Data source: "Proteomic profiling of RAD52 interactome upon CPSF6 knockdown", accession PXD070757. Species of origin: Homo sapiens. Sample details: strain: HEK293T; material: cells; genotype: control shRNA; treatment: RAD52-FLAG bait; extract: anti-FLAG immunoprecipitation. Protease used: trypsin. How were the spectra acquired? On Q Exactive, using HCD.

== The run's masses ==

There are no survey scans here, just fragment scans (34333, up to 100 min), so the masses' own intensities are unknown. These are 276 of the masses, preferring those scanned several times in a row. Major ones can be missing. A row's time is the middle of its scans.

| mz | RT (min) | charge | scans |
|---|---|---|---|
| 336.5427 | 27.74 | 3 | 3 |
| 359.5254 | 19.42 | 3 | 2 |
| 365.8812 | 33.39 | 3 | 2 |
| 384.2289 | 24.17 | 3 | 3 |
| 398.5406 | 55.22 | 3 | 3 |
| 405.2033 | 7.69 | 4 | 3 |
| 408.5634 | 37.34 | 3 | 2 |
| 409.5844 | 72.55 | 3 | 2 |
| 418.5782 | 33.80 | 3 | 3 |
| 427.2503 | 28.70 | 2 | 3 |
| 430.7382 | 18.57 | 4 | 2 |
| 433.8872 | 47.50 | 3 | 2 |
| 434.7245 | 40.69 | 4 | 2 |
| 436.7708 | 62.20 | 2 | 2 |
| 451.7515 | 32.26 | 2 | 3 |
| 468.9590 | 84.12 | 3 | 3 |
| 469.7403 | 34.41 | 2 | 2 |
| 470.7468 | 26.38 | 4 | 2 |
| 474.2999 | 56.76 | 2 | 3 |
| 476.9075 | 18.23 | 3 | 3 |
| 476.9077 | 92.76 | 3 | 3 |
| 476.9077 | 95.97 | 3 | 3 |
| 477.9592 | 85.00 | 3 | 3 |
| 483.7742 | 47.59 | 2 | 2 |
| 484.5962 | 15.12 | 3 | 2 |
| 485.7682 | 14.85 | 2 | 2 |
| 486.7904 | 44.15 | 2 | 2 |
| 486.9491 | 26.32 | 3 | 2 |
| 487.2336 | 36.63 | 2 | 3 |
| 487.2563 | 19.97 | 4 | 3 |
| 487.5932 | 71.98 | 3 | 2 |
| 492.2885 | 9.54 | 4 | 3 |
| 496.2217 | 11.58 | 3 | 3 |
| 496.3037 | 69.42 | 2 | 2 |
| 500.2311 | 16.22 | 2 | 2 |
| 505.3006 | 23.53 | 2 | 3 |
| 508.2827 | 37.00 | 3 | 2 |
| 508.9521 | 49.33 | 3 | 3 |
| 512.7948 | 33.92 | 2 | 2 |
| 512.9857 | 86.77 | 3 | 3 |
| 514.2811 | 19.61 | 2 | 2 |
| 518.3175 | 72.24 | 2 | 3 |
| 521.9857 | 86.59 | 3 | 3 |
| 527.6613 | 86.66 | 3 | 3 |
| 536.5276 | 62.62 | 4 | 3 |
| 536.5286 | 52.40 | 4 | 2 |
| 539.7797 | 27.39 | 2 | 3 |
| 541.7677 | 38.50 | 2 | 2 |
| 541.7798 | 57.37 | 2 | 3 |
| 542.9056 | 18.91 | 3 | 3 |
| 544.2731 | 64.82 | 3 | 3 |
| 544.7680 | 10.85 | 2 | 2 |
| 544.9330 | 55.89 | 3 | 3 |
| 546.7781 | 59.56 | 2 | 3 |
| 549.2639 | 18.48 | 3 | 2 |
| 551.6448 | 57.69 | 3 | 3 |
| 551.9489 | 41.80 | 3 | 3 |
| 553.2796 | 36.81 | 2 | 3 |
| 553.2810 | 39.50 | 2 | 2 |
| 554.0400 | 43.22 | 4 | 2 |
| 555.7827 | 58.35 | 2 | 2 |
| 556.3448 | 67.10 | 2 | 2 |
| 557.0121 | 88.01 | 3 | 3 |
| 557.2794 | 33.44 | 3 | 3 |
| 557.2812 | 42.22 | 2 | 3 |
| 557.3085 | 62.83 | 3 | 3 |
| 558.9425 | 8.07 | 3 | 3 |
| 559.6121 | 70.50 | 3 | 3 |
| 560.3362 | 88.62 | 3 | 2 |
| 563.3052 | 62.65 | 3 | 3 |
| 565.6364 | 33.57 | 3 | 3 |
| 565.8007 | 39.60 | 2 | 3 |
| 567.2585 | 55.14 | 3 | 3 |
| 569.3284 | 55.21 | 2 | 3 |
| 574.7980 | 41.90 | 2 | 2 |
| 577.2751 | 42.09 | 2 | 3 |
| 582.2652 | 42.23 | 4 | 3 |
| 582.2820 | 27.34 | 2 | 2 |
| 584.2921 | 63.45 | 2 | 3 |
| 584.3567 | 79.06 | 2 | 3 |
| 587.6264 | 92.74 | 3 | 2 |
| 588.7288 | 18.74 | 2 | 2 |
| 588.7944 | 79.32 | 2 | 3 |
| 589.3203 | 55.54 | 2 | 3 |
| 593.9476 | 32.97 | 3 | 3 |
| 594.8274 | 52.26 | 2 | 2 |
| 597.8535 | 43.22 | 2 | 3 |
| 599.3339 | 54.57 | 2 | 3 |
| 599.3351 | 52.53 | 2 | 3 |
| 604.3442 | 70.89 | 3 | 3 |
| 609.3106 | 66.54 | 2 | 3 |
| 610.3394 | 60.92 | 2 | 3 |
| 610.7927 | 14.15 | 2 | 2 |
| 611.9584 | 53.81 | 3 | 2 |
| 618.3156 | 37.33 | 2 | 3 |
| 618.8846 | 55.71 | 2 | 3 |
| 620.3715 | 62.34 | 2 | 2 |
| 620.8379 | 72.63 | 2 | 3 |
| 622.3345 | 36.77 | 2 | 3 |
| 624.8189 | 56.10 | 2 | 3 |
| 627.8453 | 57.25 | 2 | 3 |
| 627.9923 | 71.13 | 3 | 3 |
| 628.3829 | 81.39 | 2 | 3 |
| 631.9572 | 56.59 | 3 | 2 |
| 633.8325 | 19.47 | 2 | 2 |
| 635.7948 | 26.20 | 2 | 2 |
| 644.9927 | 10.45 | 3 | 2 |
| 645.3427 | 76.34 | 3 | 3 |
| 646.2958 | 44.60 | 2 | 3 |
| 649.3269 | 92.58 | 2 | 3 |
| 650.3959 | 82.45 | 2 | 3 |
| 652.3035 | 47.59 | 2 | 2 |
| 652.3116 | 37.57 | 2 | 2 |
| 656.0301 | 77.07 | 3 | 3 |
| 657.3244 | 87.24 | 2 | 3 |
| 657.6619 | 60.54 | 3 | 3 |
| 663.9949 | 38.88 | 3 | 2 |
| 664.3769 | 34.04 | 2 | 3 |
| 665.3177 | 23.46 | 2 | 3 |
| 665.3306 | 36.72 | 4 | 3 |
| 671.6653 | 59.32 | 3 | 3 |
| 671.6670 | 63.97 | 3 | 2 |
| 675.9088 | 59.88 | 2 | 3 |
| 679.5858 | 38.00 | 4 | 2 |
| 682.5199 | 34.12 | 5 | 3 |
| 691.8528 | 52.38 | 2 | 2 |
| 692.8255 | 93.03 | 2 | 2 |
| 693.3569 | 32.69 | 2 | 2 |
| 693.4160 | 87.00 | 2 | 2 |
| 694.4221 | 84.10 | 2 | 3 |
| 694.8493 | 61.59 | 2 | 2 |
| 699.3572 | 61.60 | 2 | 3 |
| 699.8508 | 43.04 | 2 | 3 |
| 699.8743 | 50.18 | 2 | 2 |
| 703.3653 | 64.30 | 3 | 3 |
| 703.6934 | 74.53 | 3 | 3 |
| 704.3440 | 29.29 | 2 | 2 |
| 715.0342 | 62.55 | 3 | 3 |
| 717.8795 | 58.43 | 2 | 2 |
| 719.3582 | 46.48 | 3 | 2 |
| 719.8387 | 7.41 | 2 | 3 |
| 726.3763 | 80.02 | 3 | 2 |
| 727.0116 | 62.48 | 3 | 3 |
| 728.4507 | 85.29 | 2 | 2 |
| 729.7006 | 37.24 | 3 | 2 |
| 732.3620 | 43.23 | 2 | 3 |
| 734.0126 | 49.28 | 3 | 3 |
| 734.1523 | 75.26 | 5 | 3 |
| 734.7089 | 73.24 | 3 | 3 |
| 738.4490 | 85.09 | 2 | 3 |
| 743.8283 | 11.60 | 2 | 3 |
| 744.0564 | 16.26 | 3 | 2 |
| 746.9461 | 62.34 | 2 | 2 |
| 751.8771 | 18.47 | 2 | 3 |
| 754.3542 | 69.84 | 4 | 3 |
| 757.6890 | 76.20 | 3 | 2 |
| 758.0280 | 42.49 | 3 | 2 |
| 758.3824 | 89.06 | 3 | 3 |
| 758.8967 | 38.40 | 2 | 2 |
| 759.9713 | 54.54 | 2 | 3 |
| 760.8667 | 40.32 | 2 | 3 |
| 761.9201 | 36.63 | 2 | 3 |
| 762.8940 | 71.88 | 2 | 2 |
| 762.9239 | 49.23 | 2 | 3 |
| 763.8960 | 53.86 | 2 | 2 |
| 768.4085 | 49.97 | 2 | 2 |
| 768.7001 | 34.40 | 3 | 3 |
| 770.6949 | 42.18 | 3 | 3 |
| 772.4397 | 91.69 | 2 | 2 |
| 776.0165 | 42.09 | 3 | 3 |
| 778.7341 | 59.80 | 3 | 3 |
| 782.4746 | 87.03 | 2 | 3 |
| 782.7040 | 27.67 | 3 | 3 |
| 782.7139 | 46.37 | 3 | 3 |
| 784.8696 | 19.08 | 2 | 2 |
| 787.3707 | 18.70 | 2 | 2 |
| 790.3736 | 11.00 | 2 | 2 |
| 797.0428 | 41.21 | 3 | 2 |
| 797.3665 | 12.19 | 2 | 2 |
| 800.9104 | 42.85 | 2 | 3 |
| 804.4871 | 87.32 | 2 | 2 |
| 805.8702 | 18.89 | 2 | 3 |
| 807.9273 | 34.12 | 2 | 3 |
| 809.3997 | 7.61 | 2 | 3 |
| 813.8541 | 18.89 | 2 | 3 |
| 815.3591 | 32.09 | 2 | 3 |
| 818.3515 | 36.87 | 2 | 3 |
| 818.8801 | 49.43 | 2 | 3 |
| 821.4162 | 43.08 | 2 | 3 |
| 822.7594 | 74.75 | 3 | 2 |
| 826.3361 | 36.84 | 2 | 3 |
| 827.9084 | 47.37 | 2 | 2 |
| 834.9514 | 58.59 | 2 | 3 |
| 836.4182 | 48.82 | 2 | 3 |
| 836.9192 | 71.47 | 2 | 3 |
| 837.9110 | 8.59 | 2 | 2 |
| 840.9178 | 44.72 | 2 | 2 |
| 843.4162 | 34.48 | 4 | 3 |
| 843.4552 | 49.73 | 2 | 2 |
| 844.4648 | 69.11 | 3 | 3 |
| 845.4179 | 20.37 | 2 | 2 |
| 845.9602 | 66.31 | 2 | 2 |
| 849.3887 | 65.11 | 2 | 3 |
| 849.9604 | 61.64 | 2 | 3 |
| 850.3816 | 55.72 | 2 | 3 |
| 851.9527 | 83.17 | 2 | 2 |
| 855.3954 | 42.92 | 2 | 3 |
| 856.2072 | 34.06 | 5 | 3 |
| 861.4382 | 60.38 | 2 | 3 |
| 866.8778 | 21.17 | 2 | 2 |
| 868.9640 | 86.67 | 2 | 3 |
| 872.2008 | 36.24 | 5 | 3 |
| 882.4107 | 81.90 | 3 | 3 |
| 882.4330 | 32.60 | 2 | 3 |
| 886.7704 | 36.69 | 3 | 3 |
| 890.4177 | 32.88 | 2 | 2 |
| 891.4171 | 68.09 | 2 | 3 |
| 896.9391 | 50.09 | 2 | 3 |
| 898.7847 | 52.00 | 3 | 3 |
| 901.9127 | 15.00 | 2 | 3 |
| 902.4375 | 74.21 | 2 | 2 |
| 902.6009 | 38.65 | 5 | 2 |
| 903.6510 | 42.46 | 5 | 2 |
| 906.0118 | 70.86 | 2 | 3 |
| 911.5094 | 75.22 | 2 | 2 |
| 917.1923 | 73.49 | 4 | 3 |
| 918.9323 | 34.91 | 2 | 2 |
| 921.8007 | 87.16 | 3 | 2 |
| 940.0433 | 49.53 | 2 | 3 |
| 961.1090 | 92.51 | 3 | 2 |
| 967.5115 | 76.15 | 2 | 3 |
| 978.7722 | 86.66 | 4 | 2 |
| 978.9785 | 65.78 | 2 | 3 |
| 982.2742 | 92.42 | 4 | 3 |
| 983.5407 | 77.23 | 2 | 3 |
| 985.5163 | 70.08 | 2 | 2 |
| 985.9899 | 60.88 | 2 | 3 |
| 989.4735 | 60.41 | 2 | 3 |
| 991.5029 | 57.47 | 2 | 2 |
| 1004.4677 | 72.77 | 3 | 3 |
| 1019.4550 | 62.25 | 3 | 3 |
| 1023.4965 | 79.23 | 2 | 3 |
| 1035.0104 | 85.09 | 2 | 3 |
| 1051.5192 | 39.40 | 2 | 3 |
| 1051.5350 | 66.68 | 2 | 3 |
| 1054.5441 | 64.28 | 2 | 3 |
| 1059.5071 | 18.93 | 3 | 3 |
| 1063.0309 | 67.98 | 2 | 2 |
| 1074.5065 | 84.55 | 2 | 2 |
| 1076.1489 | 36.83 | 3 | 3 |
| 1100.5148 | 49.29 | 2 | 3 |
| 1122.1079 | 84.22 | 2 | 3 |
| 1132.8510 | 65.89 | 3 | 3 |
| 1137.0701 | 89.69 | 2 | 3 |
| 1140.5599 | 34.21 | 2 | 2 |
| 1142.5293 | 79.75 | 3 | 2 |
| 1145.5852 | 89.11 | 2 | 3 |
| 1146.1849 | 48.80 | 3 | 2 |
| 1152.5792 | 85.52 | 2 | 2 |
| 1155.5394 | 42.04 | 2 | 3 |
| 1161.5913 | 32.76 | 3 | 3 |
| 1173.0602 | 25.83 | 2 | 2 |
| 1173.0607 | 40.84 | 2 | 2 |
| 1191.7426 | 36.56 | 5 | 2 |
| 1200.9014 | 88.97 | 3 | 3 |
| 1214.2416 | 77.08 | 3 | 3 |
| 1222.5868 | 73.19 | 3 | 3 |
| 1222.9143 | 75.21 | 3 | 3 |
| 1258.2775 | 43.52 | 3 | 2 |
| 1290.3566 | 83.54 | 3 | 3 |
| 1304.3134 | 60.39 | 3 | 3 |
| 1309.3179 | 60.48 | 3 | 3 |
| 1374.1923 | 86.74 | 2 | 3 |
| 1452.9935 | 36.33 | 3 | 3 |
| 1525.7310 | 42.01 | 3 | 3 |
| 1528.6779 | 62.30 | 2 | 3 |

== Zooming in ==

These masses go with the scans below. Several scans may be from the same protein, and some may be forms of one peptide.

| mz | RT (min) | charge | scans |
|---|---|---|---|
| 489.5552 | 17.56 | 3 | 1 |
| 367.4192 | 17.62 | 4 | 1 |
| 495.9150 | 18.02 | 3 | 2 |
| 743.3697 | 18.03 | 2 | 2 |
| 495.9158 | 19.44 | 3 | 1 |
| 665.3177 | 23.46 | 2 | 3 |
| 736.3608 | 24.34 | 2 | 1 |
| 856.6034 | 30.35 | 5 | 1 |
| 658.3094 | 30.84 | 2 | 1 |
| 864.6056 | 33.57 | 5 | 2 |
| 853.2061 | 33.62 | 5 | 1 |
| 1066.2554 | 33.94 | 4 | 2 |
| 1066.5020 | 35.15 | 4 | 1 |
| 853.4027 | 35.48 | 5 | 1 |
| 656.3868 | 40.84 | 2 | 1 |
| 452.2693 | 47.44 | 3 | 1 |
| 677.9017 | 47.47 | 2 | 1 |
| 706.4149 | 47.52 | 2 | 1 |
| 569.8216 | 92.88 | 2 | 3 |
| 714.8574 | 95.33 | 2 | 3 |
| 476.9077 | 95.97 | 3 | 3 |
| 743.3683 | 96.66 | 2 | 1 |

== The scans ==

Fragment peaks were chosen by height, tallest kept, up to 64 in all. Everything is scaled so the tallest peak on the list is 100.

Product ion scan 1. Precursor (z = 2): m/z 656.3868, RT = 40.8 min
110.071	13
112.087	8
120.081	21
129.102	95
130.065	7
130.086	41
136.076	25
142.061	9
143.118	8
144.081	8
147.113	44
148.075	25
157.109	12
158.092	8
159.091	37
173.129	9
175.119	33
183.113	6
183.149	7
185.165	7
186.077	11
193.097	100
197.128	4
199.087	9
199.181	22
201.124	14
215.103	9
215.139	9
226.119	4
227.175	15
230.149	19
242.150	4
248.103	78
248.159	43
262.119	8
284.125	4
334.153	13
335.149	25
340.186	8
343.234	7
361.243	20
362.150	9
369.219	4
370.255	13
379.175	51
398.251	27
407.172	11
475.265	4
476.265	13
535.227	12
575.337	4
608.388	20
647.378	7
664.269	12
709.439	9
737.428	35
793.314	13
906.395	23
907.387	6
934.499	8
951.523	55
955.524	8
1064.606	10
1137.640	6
Potential peptides: {"RQLPLEVDLTK": "almost certain, 99%"}
Protein: DNA repair protein RAD52 homolog (RAD52, P43351)
Peaks accounted for:
m/z 112.087: immonium R-17
m/z 129.102: y1-18
m/z 130.086: y1-17
m/z 147.113: y1
m/z 230.149: y2-18
m/z 248.159: y2
m/z 340.186: internal-PLE
m/z 343.234: y3-18
m/z 361.243: y3
m/z 369.219: b6^2
m/z 370.255: a3
m/z 398.251: b3
m/z 476.265: y4
m/z 575.337: y5
m/z 608.388: b5
m/z 647.378: precursor-18^2
m/z 737.428: b6
m/z 934.499: b8-17
m/z 951.523: b8
m/z 1064.606: b9
m/z 1137.640: y10-18

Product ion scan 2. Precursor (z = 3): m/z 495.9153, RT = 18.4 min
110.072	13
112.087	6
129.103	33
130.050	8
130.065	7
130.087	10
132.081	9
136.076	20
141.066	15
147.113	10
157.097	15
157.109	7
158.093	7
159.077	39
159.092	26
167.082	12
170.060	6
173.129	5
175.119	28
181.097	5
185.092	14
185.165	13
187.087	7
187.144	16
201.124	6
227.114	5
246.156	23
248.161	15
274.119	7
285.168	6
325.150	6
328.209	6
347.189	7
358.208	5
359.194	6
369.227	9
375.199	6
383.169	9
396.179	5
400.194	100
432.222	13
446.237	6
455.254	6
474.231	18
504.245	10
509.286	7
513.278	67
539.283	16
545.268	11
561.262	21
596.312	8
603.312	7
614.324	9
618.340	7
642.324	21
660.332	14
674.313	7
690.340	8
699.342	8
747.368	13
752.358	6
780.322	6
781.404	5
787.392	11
Potential peptides: {"RQDLEPSVEE(+57.02)AR": "less likely, 35%", "RQDLEPSVE(+57.02)EAR": "less likely, 25%", "RQDLE(+57.02)PSVEEAR": "less likely, 10%", "something unlisted": "less likely, 30%"}
Localization is not certain.
Protein: DNA repair protein RAD52 homolog (RAD52, P43351), if the peptide is right
Fragments explained for the leading candidate:
m/z 112.087: immonium R-17
m/z 157.109: y1-18
m/z 158.093: y1-17
m/z 175.119: y1
m/z 246.156: y2
m/z 285.168: b2
m/z 383.169: b3-17
m/z 400.194: b3
m/z 432.222: y3
m/z 513.278: b4
m/z 561.262: y4
m/z 614.324: a5
m/z 642.324: b5
m/z 660.332: y5
m/z 747.368: y6

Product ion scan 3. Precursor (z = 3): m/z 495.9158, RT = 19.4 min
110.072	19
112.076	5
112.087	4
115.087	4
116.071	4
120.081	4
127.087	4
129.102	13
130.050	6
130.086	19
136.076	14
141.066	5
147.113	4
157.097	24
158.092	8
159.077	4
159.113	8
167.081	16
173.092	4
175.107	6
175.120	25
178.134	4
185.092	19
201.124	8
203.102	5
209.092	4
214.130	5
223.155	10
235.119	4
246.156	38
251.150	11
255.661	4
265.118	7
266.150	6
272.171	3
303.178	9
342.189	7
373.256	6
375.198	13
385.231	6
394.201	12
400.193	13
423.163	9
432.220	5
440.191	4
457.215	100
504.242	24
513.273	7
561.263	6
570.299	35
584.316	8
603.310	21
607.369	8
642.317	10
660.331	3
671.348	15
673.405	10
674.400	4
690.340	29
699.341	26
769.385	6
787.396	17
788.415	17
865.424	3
Potential peptides: {"(+57.02)-RQDLEPSVEEAR": "highly likely, 90%"}
Protein: DNA repair protein RAD52 homolog (RAD52, P43351)
Peaks accounted for:
m/z 112.087: immonium R-17
m/z 157.097: internal-PS-28
m/z 158.092: y1-17
m/z 167.081: internal-PS-18
m/z 175.120: y1
m/z 185.092: internal-PS
m/z 214.130: b1
m/z 246.156: y2
m/z 342.189: b2
m/z 375.198: y3
m/z 394.201: y7^2
m/z 440.191: b3-17
m/z 457.215: b3
m/z 504.242: y4
m/z 570.299: b4
m/z 603.310: y5
m/z 671.348: a5
m/z 690.340: y6
m/z 699.341: b5
m/z 769.385: y7-18
m/z 787.396: y7
m/z 865.424: b7-18

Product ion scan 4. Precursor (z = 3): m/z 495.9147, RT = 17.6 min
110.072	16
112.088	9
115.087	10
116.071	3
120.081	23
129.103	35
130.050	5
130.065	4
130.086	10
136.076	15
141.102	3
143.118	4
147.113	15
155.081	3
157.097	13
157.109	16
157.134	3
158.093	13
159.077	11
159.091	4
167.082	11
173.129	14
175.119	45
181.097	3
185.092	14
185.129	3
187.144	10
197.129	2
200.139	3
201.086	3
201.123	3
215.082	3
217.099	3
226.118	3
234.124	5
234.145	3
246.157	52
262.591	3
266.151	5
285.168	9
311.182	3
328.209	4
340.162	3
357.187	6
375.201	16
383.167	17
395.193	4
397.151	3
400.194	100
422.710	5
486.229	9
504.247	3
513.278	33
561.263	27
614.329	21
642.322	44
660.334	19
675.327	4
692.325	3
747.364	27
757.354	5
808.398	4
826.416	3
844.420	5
The same precursor as scan 3, but 2 min earlier. A modification may sit on another residue here, which would move the fragments between the two sites. Recurring here: scan 3's y1, y2 and y3.
Potential peptides: {"RQDLEPSVE(+57.02)EAR": "more likely than not, 75%", "something unlisted": "less likely, 25%"}
Protein: DNA repair protein RAD52 homolog (RAD52, P43351), if the peptide is right
Peaks accounted for:
m/z 112.088: immonium R-17
m/z 157.097: internal-PS-28
m/z 157.109: y1-18
m/z 158.093: y1-17
m/z 167.082: internal-PS-18
m/z 175.119: y1
m/z 185.092: internal-PS
m/z 201.086: internal-EA
m/z 246.157: y2
m/z 285.168: b2
m/z 357.187: y3-18
m/z 375.201: y3
m/z 383.167: b3-17
m/z 400.194: b3
m/z 422.710: y7^2
m/z 513.278: b4
m/z 561.263: y4
m/z 614.329: a5
m/z 642.322: b5
m/z 660.334: y5
m/z 747.364: y6
m/z 808.398: b7-18
m/z 826.416: b7
m/z 844.420: y7

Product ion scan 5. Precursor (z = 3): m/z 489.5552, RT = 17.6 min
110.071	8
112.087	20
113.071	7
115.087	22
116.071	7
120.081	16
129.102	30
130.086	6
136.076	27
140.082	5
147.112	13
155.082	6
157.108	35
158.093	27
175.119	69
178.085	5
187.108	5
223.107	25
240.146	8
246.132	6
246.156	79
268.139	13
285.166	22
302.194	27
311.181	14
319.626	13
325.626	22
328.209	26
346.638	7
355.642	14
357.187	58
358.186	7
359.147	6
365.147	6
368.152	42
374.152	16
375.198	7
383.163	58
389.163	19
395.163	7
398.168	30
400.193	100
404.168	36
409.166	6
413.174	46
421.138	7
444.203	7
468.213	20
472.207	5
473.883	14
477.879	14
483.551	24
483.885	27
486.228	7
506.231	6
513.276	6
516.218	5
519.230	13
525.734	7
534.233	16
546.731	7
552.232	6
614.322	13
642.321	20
Potential peptides: no reliable match

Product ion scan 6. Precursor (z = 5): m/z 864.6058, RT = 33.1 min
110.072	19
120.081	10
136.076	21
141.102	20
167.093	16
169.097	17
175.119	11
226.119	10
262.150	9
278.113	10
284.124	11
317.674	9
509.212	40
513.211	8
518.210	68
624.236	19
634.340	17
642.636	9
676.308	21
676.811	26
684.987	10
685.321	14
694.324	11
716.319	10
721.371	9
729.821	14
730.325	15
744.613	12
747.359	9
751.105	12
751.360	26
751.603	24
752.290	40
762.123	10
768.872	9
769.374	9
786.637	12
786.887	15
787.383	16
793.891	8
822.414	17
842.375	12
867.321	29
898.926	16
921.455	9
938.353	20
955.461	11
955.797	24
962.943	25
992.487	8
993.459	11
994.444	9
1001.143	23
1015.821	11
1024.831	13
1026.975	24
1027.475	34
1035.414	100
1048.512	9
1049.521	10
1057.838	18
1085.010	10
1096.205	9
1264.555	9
Potential peptides: {"YNSC(+57.02)RPNMALGH(+57.02)PQLQQVTSPSRPSHAVIPADQDC(+57.02)SSR": "less likely, 25%", "YNSC(+57.02)RPNM(+57.02)ALGHPQLQQVTSPSRPSHAVIPADQDC(+57.02)SSR": "less likely, 10%", "(+57.02)-YNSC(+57.02)RPNMALGHPQLQQVTSPSRPSHAVIPADQDC(+57.02)SSR": "less likely, 5%", "something unlisted": "about even, 60%"}
Localization is not certain.
Protein: DNA repair protein RAD52 homolog (RAD52, P43351), if the peptide is right
Fragments explained for the leading candidate:
m/z 110.072: immonium H
m/z 136.076: immonium Y
m/z 141.102: internal-PA-28
m/z 169.097: internal-PA
m/z 175.119: y1
m/z 226.119: internal-PQ
m/z 262.150: y2
m/z 278.113: b2
m/z 284.124: internal-PAD
m/z 509.212: y4
m/z 518.210: y9^2
m/z 624.236: y5
m/z 684.987: b17^3
m/z 685.321: b17^3+i
m/z 729.821: b12^2
m/z 730.325: b12^2+i
m/z 752.290: y6
m/z 842.375: b14^2
m/z 867.321: y7
m/z 898.926: b15^2
m/z 938.353: y8
m/z 955.461: b25^3
m/z 955.797: b25^3+i
m/z 962.943: b16^2
m/z 1001.143: b26^3
m/z 1024.831: b27^3
m/z 1026.975: b17^2
m/z 1027.475: b17^2+i
m/z 1035.414: y9
m/z 1057.838: b28^3
m/z 1264.555: b11

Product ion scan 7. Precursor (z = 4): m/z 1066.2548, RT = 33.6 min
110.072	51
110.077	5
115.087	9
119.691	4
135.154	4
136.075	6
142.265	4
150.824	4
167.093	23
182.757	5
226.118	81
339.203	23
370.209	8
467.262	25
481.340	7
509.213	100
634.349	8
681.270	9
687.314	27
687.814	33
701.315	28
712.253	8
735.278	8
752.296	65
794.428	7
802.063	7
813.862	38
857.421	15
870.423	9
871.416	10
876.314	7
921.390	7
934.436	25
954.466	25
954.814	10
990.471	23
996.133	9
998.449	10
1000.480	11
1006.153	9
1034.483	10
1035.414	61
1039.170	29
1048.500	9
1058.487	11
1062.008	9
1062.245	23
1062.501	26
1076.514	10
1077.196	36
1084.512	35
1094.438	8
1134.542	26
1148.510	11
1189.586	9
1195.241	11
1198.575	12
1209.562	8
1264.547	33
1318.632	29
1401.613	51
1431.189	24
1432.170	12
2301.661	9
Potential peptides: {"YNSC(+57.02)RPNMALGHPQLQQVTSPSRPSHAVIPADQDC(+57.02)SSR": "highly likely, 90%"}
Protein: DNA repair protein RAD52 homolog (RAD52, P43351)
Peaks accounted for:
m/z 110.072: immonium H
m/z 136.075: immonium Y
m/z 226.118: internal-PQ
m/z 339.203: internal-PQL
m/z 370.209: internal-QLQ
m/z 467.262: internal-PQLQ
m/z 509.213: y4
m/z 681.270: b5
m/z 701.315: b12^2
m/z 735.278: y6-17
m/z 752.296: y6
m/z 813.862: b14^2
m/z 870.423: b15^2
m/z 934.436: b16^2
m/z 954.466: y26^3
m/z 990.471: y18^2
m/z 998.449: b17^2
m/z 1035.414: y9
m/z 1062.008: precursor-17^4
m/z 1084.512: y20^2
m/z 1094.438: b9
m/z 1148.510: y10
m/z 1264.547: b11
m/z 1318.632: y12
m/z 1401.613: b12
m/z 1431.189: y26^2

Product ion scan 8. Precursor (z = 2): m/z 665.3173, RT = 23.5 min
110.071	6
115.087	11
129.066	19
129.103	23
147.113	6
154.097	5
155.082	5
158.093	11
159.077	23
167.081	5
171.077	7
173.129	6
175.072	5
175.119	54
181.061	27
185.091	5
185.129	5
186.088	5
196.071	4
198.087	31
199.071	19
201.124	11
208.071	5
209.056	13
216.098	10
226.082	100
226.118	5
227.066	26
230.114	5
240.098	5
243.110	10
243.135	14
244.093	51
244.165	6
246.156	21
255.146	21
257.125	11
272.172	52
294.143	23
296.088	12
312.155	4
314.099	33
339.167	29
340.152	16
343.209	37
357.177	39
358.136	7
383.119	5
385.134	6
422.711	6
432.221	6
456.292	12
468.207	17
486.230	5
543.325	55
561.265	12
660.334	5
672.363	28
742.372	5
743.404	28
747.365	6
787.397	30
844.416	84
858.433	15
Potential peptides: {"QDLEPSVEE(+57.02)AR": "more likely than not, 70%", "something unlisted": "less likely, 30%"}
Protein: DNA repair protein RAD52 homolog (RAD52, P43351), if the peptide is right
Peaks accounted for:
m/z 158.093: y1-17
m/z 167.081: internal-PS-18
m/z 175.119: y1
m/z 185.091: internal-PS
m/z 216.098: a2
m/z 226.082: b2-18
m/z 227.066: b2-17
m/z 243.135: internal-LE
m/z 244.093: b2
m/z 246.156: y2
m/z 339.167: b3-18
m/z 340.152: b3-17
m/z 357.177: b3
m/z 422.711: y7^2
m/z 432.221: y3
m/z 468.207: b4-18
m/z 561.265: y4
m/z 660.334: y5
m/z 747.365: y6
m/z 844.416: y7

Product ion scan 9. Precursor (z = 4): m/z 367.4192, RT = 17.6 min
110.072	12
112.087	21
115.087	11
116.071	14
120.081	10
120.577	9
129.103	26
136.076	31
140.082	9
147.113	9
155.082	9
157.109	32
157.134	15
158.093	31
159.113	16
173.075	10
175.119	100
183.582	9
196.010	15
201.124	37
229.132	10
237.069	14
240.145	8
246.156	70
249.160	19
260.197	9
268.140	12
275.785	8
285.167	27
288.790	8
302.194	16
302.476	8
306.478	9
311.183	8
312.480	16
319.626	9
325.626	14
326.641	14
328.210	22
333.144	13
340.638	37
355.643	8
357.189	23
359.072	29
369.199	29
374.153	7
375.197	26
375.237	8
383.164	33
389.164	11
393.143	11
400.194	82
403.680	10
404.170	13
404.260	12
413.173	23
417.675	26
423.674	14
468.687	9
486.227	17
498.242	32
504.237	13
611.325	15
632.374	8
Relative to scan 3, this peptide measures about 19.08 Da lighter. Recurring here: that scan's y1, y2, y3 and y4.
Potential peptides: {"RQDLEPSVEEAR with a calcium ion in place of two protons (+37.947 Da); the site is not settled": "highly likely, 90%"}
Protein: DNA repair protein RAD52 homolog (RAD52, P43351)
Peaks accounted for:
m/z 112.087: immonium R-17
m/z 157.109: y1-18
m/z 158.093: y1-17
m/z 175.119: y1
m/z 229.132: y2-17
m/z 246.156: y2
m/z 268.140: b2-17
m/z 285.167: b2
m/z 340.638: b5^2
m/z 357.189: y3-18
m/z 375.197: y3
m/z 383.164: b3-17
m/z 389.164: b6^2
m/z 400.194: b3
m/z 423.674: b7-18^2
m/z 468.687: y8-18^2
m/z 486.227: y4-18
m/z 504.237: y4

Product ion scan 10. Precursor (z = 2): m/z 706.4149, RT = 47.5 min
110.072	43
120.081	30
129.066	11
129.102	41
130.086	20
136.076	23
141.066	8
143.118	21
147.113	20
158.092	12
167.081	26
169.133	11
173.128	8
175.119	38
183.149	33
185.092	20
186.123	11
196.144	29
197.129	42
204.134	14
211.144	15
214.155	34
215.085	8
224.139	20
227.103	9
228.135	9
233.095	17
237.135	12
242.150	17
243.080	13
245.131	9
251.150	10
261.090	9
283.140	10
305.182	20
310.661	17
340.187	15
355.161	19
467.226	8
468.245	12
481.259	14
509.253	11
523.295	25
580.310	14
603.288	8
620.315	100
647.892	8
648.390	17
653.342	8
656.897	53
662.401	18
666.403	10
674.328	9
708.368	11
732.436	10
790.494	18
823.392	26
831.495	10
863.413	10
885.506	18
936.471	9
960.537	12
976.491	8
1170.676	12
Potential peptides: {"QLPLEVDLTK(+57.02)AK": "less likely, 20%", "QLPLEVD(+57.02)LTKAK": "less likely, 15%", "something unlisted": "more likely than not, 65%"}
Localization is not certain.
Protein: DNA repair protein RAD52 homolog (RAD52, P43351), if the peptide is right
Fragments explained for the leading candidate:
m/z 129.102: y1-18
m/z 130.086: y1-17
m/z 147.113: y1
m/z 214.155: a2
m/z 224.139: b2-18
m/z 242.150: b2
m/z 831.495: y7
m/z 960.537: y8
m/z 1170.676: y10

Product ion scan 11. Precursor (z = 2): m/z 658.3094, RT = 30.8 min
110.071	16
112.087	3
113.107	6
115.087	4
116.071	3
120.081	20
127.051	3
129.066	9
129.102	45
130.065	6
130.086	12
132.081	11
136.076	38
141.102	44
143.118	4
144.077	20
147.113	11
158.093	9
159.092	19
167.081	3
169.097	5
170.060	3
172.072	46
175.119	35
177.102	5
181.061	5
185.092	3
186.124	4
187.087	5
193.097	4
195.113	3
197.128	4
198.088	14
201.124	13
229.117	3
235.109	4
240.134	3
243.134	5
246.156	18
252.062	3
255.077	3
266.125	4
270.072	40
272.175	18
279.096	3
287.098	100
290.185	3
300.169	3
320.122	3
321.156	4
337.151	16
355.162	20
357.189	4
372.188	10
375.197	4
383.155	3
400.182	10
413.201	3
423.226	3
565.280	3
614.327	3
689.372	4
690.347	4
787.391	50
Compared with scan 3, this peptide measures about 170.12 Da lighter. Shared peaks include scan 3's y1, y2, y3, y6 and y7. Moved by the same mass: that scan's b2 to 172.072 (b1 here), b3 to 287.098 (b2 here), b4 to 400.182 (b3 here).
Potential peptides: {"(+43.01)-QDLEPSVEEAR": "highly likely, 85%", "something unlisted": "less likely, 15%"}
Protein: DNA repair protein RAD52 homolog (RAD52, P43351)
Peaks accounted for:
m/z 112.087: immonium R-17
m/z 144.077: a1
m/z 158.093: y1-17
m/z 167.081: internal-PS-18
m/z 172.072: b1
m/z 175.119: y1
m/z 185.092: internal-PS
m/z 201.124: internal-DL-28
m/z 229.117: internal-DL
m/z 243.134: internal-LE
m/z 246.156: y2
m/z 270.072: b2-17
m/z 287.098: b2
m/z 357.189: y3-18
m/z 372.188: a3
m/z 375.197: y3
m/z 383.155: b3-17
m/z 400.182: b3
m/z 413.201: internal-EPSV
m/z 690.347: y6
m/z 787.391: y7

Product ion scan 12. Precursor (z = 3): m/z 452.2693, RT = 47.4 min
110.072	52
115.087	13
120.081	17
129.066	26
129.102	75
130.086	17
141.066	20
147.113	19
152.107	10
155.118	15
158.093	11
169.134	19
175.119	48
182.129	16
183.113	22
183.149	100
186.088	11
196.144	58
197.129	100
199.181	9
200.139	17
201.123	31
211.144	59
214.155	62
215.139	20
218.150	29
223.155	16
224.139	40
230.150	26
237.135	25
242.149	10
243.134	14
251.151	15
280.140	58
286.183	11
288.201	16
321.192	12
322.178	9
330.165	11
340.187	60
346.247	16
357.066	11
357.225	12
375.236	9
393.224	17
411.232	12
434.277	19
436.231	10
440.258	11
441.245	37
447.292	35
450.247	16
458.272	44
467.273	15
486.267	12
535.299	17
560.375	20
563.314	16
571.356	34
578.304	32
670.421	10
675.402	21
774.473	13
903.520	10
Potential peptides: {"QLPLEVDLTKAK": "almost certain, 99%"}
Protein: DNA repair protein RAD52 homolog (RAD52, P43351)
Peaks accounted for:
m/z 129.102: y1-18
m/z 130.086: y1-17
m/z 147.113: y1
m/z 200.139: y2-18
m/z 201.123: y2-17
m/z 214.155: a2
m/z 218.150: y2
m/z 224.139: b2-18
m/z 242.149: b2
m/z 321.192: b3-18
m/z 322.178: b3-17
m/z 330.165: internal-DLT
m/z 340.187: internal-PLE
m/z 346.247: y3
m/z 434.277: b4-18
m/z 447.292: y4
m/z 560.375: y5
m/z 563.314: b5-18
m/z 675.402: y6
m/z 774.473: y7
m/z 903.520: y8

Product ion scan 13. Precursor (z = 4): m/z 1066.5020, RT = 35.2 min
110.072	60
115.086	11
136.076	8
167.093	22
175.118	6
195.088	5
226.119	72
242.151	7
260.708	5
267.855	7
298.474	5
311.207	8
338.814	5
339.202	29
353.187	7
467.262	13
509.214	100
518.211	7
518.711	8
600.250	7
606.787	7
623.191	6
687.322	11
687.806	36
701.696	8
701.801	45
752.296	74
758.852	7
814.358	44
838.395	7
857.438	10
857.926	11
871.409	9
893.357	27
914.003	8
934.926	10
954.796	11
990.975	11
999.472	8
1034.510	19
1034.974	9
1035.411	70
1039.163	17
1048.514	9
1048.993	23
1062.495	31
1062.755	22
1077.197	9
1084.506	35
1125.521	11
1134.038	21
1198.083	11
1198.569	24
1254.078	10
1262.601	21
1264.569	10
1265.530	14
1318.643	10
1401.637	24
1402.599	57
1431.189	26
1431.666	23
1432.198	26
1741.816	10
Relative to scan 7, this peptide measures about 0.99 Da heavier. Shared peaks include scan 7's y4, y6, y9, y20^2 and y26^2. Moved by the same mass, divided by the ion's charge: scan 7's b11 to 1265.530, b12 to 1402.599, b12^2 to 701.801, b14^2 to 814.358, b16^2 to 934.926.
Potential peptides: {"YN(+0.98)SC(+57.02)RPNMALGHPQLQQVTSPSRPSHAVIPADQDC(+57.02)SSR": "about even, 55%", "YNSC(+57.02)RPN(+0.98)MALGHPQLQQVTSPSRPSHAVIPADQDC(+57.02)SSR": "less likely, 35%", "something unlisted": "less likely, 10%"}
Localization is not certain.
Protein: DNA repair protein RAD52 homolog (RAD52, P43351)
Fragments explained for the leading candidate:
m/z 110.072: immonium H
m/z 136.076: immonium Y
m/z 167.093: internal-GH-28
m/z 175.118: y1
m/z 195.088: internal-GH
m/z 226.119: internal-PQ
m/z 339.202: internal-PQL
m/z 467.262: internal-PQLQ
m/z 509.214: y4
m/z 518.211: y9^2
m/z 518.711: y9^2+i
m/z 701.801: b12^2
m/z 752.296: y6
m/z 814.358: b14^2
m/z 893.357: b7
m/z 934.926: b16^2
m/z 1035.411: y9
m/z 1039.163: b28^3
m/z 1084.506: y20^2
m/z 1125.521: y21-17^2
m/z 1134.038: y21^2
m/z 1198.083: y22^2
m/z 1265.530: b11
m/z 1318.643: y24^2
m/z 1402.599: b12
m/z 1431.189: y26^2

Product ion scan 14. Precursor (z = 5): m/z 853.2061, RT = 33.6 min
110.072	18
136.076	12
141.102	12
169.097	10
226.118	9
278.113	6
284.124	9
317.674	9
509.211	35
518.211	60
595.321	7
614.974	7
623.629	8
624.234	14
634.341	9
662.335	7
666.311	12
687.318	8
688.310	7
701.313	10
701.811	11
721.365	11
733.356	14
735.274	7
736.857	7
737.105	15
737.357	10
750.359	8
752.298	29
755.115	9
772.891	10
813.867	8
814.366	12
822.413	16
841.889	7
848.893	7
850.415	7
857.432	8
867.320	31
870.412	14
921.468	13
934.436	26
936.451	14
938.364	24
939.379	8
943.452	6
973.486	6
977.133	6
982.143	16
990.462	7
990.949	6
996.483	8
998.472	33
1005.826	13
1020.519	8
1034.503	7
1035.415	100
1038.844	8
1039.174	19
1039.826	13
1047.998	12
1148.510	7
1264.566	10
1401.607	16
The same neutral mass as scan 7, at another charge and at about the same time. The peaks in common include scan 7's b15^2, b16^2, b17^2, y4, y6, y9, y10 and y18^2.
Potential peptides: {"YNSC(+57.02)RPNMALGHPQLQQVTSPSRPSHAVIPADQDC(+57.02)SSR": "almost certain, 99%"}
Protein: DNA repair protein RAD52 homolog (RAD52, P43351)
Peaks accounted for:
m/z 110.072: immonium H
m/z 136.076: immonium Y
m/z 141.102: internal-PA-28
m/z 169.097: internal-PA
m/z 226.118: internal-PQ
m/z 278.113: b2
m/z 284.124: internal-PAD
m/z 509.211: y4
m/z 518.211: y9^2
m/z 595.321: internal-PQLQQ
m/z 624.234: y5
m/z 662.335: internal-PSRPSH
m/z 701.313: b12^2
m/z 701.811: b12^2+i
m/z 735.274: y6-17
m/z 752.298: y6
m/z 813.867: b14^2
m/z 814.366: b14^2+i
m/z 867.320: y7
m/z 870.412: b15^2
m/z 934.436: b16^2
m/z 936.451: b25^3
m/z 938.364: y8
m/z 982.143: b26^3
m/z 990.462: y18^2
m/z 998.472: b17^2
m/z 1005.826: b27^3
m/z 1035.415: y9
m/z 1038.844: b28^3
m/z 1039.174: b28^3+i
m/z 1047.998: b18^2
m/z 1148.510: y10
m/z 1264.566: b11
m/z 1401.607: b12

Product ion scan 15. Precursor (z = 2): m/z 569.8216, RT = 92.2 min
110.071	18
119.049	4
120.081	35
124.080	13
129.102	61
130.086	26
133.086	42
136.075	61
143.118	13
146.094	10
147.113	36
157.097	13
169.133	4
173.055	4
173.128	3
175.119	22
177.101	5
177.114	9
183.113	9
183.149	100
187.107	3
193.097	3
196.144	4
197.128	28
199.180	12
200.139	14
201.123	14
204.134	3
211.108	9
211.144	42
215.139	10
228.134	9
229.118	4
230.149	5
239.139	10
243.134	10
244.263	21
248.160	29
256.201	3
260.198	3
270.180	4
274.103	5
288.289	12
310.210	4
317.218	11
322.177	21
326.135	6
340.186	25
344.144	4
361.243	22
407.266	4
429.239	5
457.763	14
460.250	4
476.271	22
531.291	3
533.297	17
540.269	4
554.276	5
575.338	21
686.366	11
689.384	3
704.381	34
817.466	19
Against scan 1, this peptide measures about 173.13 Da lighter. The peaks in common include that scan's y1, y2, y3, y4 and y5.
Potential peptides: {"(-17.03)-QLPLEVDLTK": "almost certain, 99%"}
Protein: DNA repair protein RAD52 homolog (RAD52, P43351)
Peaks accounted for:
m/z 129.102: y1-18
m/z 130.086: y1-17
m/z 147.113: y1
m/z 197.128: a2
m/z 230.149: y2-18
m/z 248.160: y2
m/z 322.177: b3
m/z 326.135: internal-EVD-18
m/z 340.186: internal-PLE
m/z 344.144: internal-EVD
m/z 361.243: y3
m/z 457.763: y8^2
m/z 476.271: y4
m/z 575.338: y5
m/z 686.366: y6-18
m/z 704.381: y6
m/z 817.466: y7

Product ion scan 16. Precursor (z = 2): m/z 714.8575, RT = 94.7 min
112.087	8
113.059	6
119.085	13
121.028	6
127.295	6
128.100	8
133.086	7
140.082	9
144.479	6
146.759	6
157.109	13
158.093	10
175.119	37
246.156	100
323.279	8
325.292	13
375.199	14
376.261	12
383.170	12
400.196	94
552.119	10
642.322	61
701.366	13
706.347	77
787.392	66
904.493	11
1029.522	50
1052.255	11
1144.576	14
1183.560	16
Compared with scan 3, this peptide measures about 57.03 Da lighter. Recurring here: scan 3's y1, y2, y3 and y7. Moved by the same mass: that scan's b3 to 400.196, b5 to 642.322.
Potential peptides: {"RQDLEPSVEEAR": "highly likely, 90%"}
Protein: DNA repair protein RAD52 homolog (RAD52, P43351)
Peaks accounted for:
m/z 112.087: immonium R-17
m/z 157.109: y1-18
m/z 158.093: y1-17
m/z 175.119: y1
m/z 246.156: y2
m/z 375.199: y3
m/z 383.170: b3-17
m/z 400.196: b3
m/z 642.322: b5
m/z 706.347: precursor-17^2
m/z 787.392: y7
m/z 1029.522: y9
m/z 1183.560: b10

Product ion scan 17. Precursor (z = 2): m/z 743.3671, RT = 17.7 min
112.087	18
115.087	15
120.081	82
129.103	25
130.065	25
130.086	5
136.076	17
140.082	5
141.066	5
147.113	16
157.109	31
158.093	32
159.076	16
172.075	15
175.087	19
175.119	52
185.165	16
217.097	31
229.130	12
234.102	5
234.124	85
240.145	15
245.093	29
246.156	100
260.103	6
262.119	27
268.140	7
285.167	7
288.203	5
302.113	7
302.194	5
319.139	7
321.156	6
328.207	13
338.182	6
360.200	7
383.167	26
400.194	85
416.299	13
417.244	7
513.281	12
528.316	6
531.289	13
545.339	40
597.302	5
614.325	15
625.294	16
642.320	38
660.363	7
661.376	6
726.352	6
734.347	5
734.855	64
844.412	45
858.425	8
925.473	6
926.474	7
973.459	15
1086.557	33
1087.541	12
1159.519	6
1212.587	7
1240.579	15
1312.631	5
Potential peptides: {"RQDLEPSVE(+57.02)EAR": "less likely, 35%", "RQDLEPSVEE(+57.02)AR": "less likely, 35%", "something unlisted": "less likely, 30%"}
Localization is not certain.
Protein: DNA repair protein RAD52 homolog (RAD52, P43351), if the peptide is right
Fragments explained for the leading candidate:
m/z 112.087: immonium R-17
m/z 157.109: y1-18
m/z 158.093: y1-17
m/z 175.119: y1
m/z 229.130: y2-17
m/z 246.156: y2
m/z 268.140: b2-17
m/z 285.167: b2
m/z 383.167: b3-17
m/z 400.194: b3
m/z 513.281: b4
m/z 614.325: a5
m/z 625.294: b5-17
m/z 642.320: b5
m/z 734.855: precursor-17^2
m/z 844.412: y7
m/z 925.473: b8
m/z 973.459: y8
m/z 1212.587: a10
m/z 1240.579: b10

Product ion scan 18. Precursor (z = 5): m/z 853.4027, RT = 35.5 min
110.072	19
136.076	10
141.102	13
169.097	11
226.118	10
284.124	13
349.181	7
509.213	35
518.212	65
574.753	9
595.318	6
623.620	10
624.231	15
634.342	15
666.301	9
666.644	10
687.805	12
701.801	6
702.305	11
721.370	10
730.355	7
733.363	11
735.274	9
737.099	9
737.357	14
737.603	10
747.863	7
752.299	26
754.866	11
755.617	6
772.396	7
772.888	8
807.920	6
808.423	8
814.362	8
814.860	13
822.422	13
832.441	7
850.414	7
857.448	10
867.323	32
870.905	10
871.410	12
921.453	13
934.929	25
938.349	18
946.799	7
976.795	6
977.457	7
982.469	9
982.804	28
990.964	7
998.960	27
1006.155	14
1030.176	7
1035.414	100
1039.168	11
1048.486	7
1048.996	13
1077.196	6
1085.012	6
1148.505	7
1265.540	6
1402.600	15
Against scan 14, this peptide measures about 0.98 Da heavier. Shared peaks include scan 14's y4, y6, y7, y9, y9^2 and y10. Moved by the same mass, divided by the ion's charge: that scan's b11 to 1265.540, b12 to 1402.600, b12^2 to 701.801, b14^2 to 814.362, b15^2 to 870.905.
Potential peptides: {"YN(+0.98)SC(+57.02)RPNMALGHPQLQQVTSPSRPSHAVIPADQDC(+57.02)SSR": "about even, 55%", "YNSC(+57.02)RPN(+0.98)MALGHPQLQQVTSPSRPSHAVIPADQDC(+57.02)SSR": "less likely, 25%", "something unlisted": "less likely, 20%"}
Localization is not certain.
Protein: DNA repair protein RAD52 homolog (RAD52, P43351)
Fragments explained for the leading candidate:
m/z 110.072: immonium H
m/z 136.076: immonium Y
m/z 141.102: internal-PA-28
m/z 169.097: internal-PA
m/z 226.118: internal-PQ
m/z 284.124: internal-PAD
m/z 349.181: y3
m/z 509.213: y4
m/z 518.212: y9^2
m/z 574.753: y10^2
m/z 595.318: internal-PQLQQ
m/z 623.620: b16^3
m/z 666.301: b17^3
m/z 701.801: b12^2
m/z 735.274: y6-17
m/z 752.299: y6
m/z 814.362: b14^2
m/z 814.860: b14^2+i
m/z 867.323: y7
m/z 870.905: b15^2
m/z 871.410: b15^2+i
m/z 934.929: b16^2
m/z 982.469: b26^3
m/z 982.804: b26^3+i
m/z 998.960: b17^2
m/z 1006.155: b27^3
m/z 1035.414: y9
m/z 1039.168: b28^3
m/z 1048.486: b18^2
m/z 1048.996: b18^2+i
m/z 1148.505: y10
m/z 1265.540: b11
m/z 1402.600: b12

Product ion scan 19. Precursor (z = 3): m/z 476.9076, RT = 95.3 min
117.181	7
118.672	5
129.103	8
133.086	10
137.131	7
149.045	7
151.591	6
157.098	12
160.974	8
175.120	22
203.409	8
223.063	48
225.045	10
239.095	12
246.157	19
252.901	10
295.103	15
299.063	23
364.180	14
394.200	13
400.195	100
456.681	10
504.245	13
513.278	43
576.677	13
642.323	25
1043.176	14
The same neutral mass as scan 16, in a different charge state. Shared peaks include scan 16's b3, b5, y1 and y2.
Potential peptides: {"RQDLEPSVEEAR": "almost certain, 99%"}
Protein: DNA repair protein RAD52 homolog (RAD52, P43351)
Peaks accounted for:
m/z 175.120: y1
m/z 246.157: y2
m/z 394.200: y7^2
m/z 400.195: b3
m/z 504.245: y4
m/z 513.278: b4
m/z 642.323: b5

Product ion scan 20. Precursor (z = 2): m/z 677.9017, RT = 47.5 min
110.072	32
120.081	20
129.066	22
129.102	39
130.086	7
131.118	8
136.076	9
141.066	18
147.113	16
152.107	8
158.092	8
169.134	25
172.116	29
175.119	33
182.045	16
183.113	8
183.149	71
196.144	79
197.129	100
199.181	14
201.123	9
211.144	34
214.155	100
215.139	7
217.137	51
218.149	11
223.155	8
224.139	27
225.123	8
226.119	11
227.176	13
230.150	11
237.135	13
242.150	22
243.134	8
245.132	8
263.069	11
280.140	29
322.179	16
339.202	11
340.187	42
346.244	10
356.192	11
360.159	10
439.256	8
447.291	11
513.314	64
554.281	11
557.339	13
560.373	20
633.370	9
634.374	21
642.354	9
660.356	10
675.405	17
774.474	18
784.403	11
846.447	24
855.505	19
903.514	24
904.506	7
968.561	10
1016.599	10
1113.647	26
Same neutral mass as scan 12, at another charge and at about the same time. Recurring here: that scan's y1, y2, y3, y4, y5, y6, y7 and y8.
Potential peptides: {"QLPLEVDLTKAK": "almost certain, 99%"}
Protein: DNA repair protein RAD52 homolog (RAD52, P43351)
Peaks accounted for:
m/z 129.102: y1-18
m/z 130.086: y1-17
m/z 147.113: y1
m/z 201.123: y2-17
m/z 214.155: a2
m/z 218.149: y2
m/z 224.139: b2-18
m/z 225.123: b2-17
m/z 242.150: b2
m/z 322.179: b3-17
m/z 339.202: b3
m/z 340.187: internal-PLE
m/z 346.244: y3
m/z 439.256: internal-PLEV
m/z 447.291: y4
m/z 554.281: internal-PLEVD
m/z 557.339: y10^2
m/z 560.373: y5
m/z 675.405: y6
m/z 774.474: y7
m/z 903.514: y8
m/z 1016.599: y9
m/z 1113.647: y10

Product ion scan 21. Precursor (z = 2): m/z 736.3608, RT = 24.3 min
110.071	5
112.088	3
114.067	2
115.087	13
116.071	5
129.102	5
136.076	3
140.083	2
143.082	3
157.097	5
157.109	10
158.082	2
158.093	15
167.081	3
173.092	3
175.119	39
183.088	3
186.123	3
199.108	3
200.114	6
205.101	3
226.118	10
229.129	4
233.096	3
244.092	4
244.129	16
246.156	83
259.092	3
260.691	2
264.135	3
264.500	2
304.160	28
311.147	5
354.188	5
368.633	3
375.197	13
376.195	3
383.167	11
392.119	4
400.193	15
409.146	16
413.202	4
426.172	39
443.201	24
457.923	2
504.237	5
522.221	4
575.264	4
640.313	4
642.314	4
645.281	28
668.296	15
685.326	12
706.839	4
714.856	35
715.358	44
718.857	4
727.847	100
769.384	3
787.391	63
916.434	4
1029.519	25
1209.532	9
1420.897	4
Against scan 3, the neutral mass is about 14.02 Da lighter. Shared peaks include that scan's y1, y2, y3, y4 and y7. Moved by the same mass: scan 3's b1 to 200.114, b3 to 443.201, b5 to 685.326.
Potential peptides: {"(+43.01)-RQDLEPSVEEAR": "highly likely, 90%"}
Protein: DNA repair protein RAD52 homolog (RAD52, P43351)
Peaks accounted for:
m/z 112.088: immonium R-17
m/z 157.109: y1-18
m/z 158.093: y1-17
m/z 175.119: y1
m/z 200.114: b1
m/z 229.129: y2-17
m/z 244.092: internal-QD
m/z 246.156: y2
m/z 259.092: internal-EE
m/z 311.147: b2-17
m/z 375.197: y3
m/z 413.202: internal-EPSV
m/z 426.172: b3-17
m/z 443.201: b3
m/z 504.237: y4
m/z 668.296: b5-17
m/z 685.326: b5
m/z 727.847: precursor-17^2
m/z 769.384: y7-18
m/z 787.391: y7
m/z 916.434: y8
m/z 1029.519: y9
m/z 1209.532: b10-17

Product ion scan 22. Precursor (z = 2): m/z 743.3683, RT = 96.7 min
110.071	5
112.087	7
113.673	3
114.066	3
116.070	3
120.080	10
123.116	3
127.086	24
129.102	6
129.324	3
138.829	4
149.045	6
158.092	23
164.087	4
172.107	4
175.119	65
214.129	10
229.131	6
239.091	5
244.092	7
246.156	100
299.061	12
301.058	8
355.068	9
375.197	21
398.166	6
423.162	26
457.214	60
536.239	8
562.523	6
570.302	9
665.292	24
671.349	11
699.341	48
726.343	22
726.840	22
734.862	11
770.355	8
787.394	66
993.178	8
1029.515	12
Same neutral mass as scan 3, in a different charge state, but 77 min later. The peaks in common include that scan's b1, b3, b4, b5, y1, y2, y3 and y7.
Potential peptides: {"(+57.02)-RQDLEPSVEEAR": "highly likely, 90%"}
Protein: DNA repair protein RAD52 homolog (RAD52, P43351)
Peaks accounted for:
m/z 112.087: immonium R-17
m/z 158.092: y1-17
m/z 175.119: y1
m/z 214.129: b1
m/z 229.131: y2-17
m/z 244.092: internal-QD
m/z 246.156: y2
m/z 375.197: y3
m/z 457.214: b3
m/z 570.302: b4
m/z 671.349: a5
m/z 699.341: b5
m/z 787.394: y7
m/z 1029.515: y9

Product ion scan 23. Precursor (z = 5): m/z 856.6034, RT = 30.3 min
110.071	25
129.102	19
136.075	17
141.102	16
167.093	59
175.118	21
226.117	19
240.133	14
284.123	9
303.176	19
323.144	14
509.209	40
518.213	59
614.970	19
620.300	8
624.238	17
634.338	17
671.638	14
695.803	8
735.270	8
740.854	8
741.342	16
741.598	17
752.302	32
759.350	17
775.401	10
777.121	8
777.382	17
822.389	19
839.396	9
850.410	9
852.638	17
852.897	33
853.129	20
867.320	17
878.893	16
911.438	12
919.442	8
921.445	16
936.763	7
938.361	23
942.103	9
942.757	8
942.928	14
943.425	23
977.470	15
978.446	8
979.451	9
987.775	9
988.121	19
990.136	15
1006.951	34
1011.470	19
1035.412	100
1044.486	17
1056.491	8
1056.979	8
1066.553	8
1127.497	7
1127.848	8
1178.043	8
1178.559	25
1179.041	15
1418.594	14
Relative to scan 14, the neutral mass is about 16.99 Da heavier. Recurring here: that scan's y4, y5, y6, y7, y8, y9 and y9^2. Shifted by that mass, divided by the ion's charge: scan 14's b12 to 1418.594, b15^2 to 878.893, b16^2 to 942.928, b17^2 to 1006.951, b18^2 to 1056.491.
Potential peptides: {"YN(+0.98)SC(+57.02)RPNM(+15.99)ALGHPQLQQVTSPSRPSHAVIPADQDC(+57.02)SSR": "about even, 55%", "YNSC(+57.02)RPN(+0.98)M(+15.99)ALGHPQLQQVTSPSRPSHAVIPADQDC(+57.02)SSR": "less likely, 25%", "something unlisted": "less likely, 20%"}
Localization is not certain.
Protein: DNA repair protein RAD52 homolog (RAD52, P43351), if the peptide is right
Fragments explained for the leading candidate:
m/z 110.071: immonium H
m/z 136.075: immonium Y
m/z 175.118: y1
m/z 226.117: internal-PQ
m/z 284.123: internal-PAD
m/z 509.209: y4
m/z 518.213: y9^2
m/z 624.238: y5
m/z 671.638: b17^3
m/z 735.270: y6-17
m/z 752.302: y6
m/z 867.320: y7
m/z 878.893: b15^2
m/z 938.361: y8
m/z 942.103: b25^3
m/z 942.928: b16^2
m/z 943.425: b16^2+i
m/z 1006.951: b17^2
m/z 1011.470: b27^3
m/z 1035.412: y9
m/z 1044.486: b28^3
m/z 1056.491: b18^2
m/z 1418.594: b12

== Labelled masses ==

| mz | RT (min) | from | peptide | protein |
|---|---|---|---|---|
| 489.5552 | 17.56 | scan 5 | no label | - |
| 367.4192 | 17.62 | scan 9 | RQDLEPSVEEAR and a calcium ion in place of two protons (+37.947 Da), position not fixed by the fragments | RAD52 |
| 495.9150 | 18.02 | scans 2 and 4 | RQDLEPSVE(+57.02)EAR (uncertain) | RAD52, if the peptide is right |
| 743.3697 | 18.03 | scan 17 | RQDLEPSVE(+57.02)EAR (only a guess) | RAD52, if the peptide is right |
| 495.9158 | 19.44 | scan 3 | (+57.02)-RQDLEPSVEEAR | RAD52 |
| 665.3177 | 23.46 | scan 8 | QDLEPSVEE(+57.02)AR (uncertain) | RAD52, if the peptide is right |
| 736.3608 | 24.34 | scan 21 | (+43.01)-RQDLEPSVEEAR | RAD52 |
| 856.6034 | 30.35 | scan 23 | YN(+0.98)SC(+57.02)RPNM(+15.99)ALGHPQLQQVTSPSRPSHAVIPADQDC(+57.02)SSR (uncertain) | RAD52, if the peptide is right |
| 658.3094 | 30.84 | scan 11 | (+43.01)-QDLEPSVEEAR | RAD52 |
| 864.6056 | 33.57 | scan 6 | YNSC(+57.02)RPNMALGH(+57.02)PQLQQVTSPSRPSHAVIPADQDC(+57.02)SSR (only a guess) | RAD52, if the peptide is right |
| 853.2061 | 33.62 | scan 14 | YNSC(+57.02)RPNMALGHPQLQQVTSPSRPSHAVIPADQDC(+57.02)SSR | RAD52 |
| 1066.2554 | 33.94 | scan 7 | YNSC(+57.02)RPNMALGHPQLQQVTSPSRPSHAVIPADQDC(+57.02)SSR | RAD52 |
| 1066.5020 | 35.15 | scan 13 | YN(+0.98)SC(+57.02)RPNMALGHPQLQQVTSPSRPSHAVIPADQDC(+57.02)SSR (site uncertain) | RAD52 |
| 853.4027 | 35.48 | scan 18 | YN(+0.98)SC(+57.02)RPNMALGHPQLQQVTSPSRPSHAVIPADQDC(+57.02)SSR (site uncertain) | RAD52 |
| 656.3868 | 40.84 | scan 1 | RQLPLEVDLTK | RAD52 |
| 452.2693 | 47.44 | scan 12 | QLPLEVDLTKAK | RAD52 |
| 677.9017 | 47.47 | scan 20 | QLPLEVDLTKAK | RAD52 |
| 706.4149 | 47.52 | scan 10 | QLPLEVDLTK(+57.02)AK (only a guess) | RAD52, if the peptide is right |
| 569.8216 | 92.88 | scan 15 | (-17.03)-QLPLEVDLTK | RAD52 |
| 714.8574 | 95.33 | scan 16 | RQDLEPSVEEAR | RAD52 |
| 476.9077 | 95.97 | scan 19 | RQDLEPSVEEAR | RAD52 |
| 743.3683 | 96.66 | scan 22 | (+57.02)-RQDLEPSVEEAR | RAD52 |

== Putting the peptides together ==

- Scans 1, 3, 7, 9, 11, 12, 13, 14, 15, 16, 18, 19, 20, 21 and 22: 6 peptides of DNA repair protein RAD52 homolog (RAD52, P43351). These scans cover residues 180-242 of its 418 residues. Scans 2, 4, 6, 8, 10, 17 and 23 may belong here too.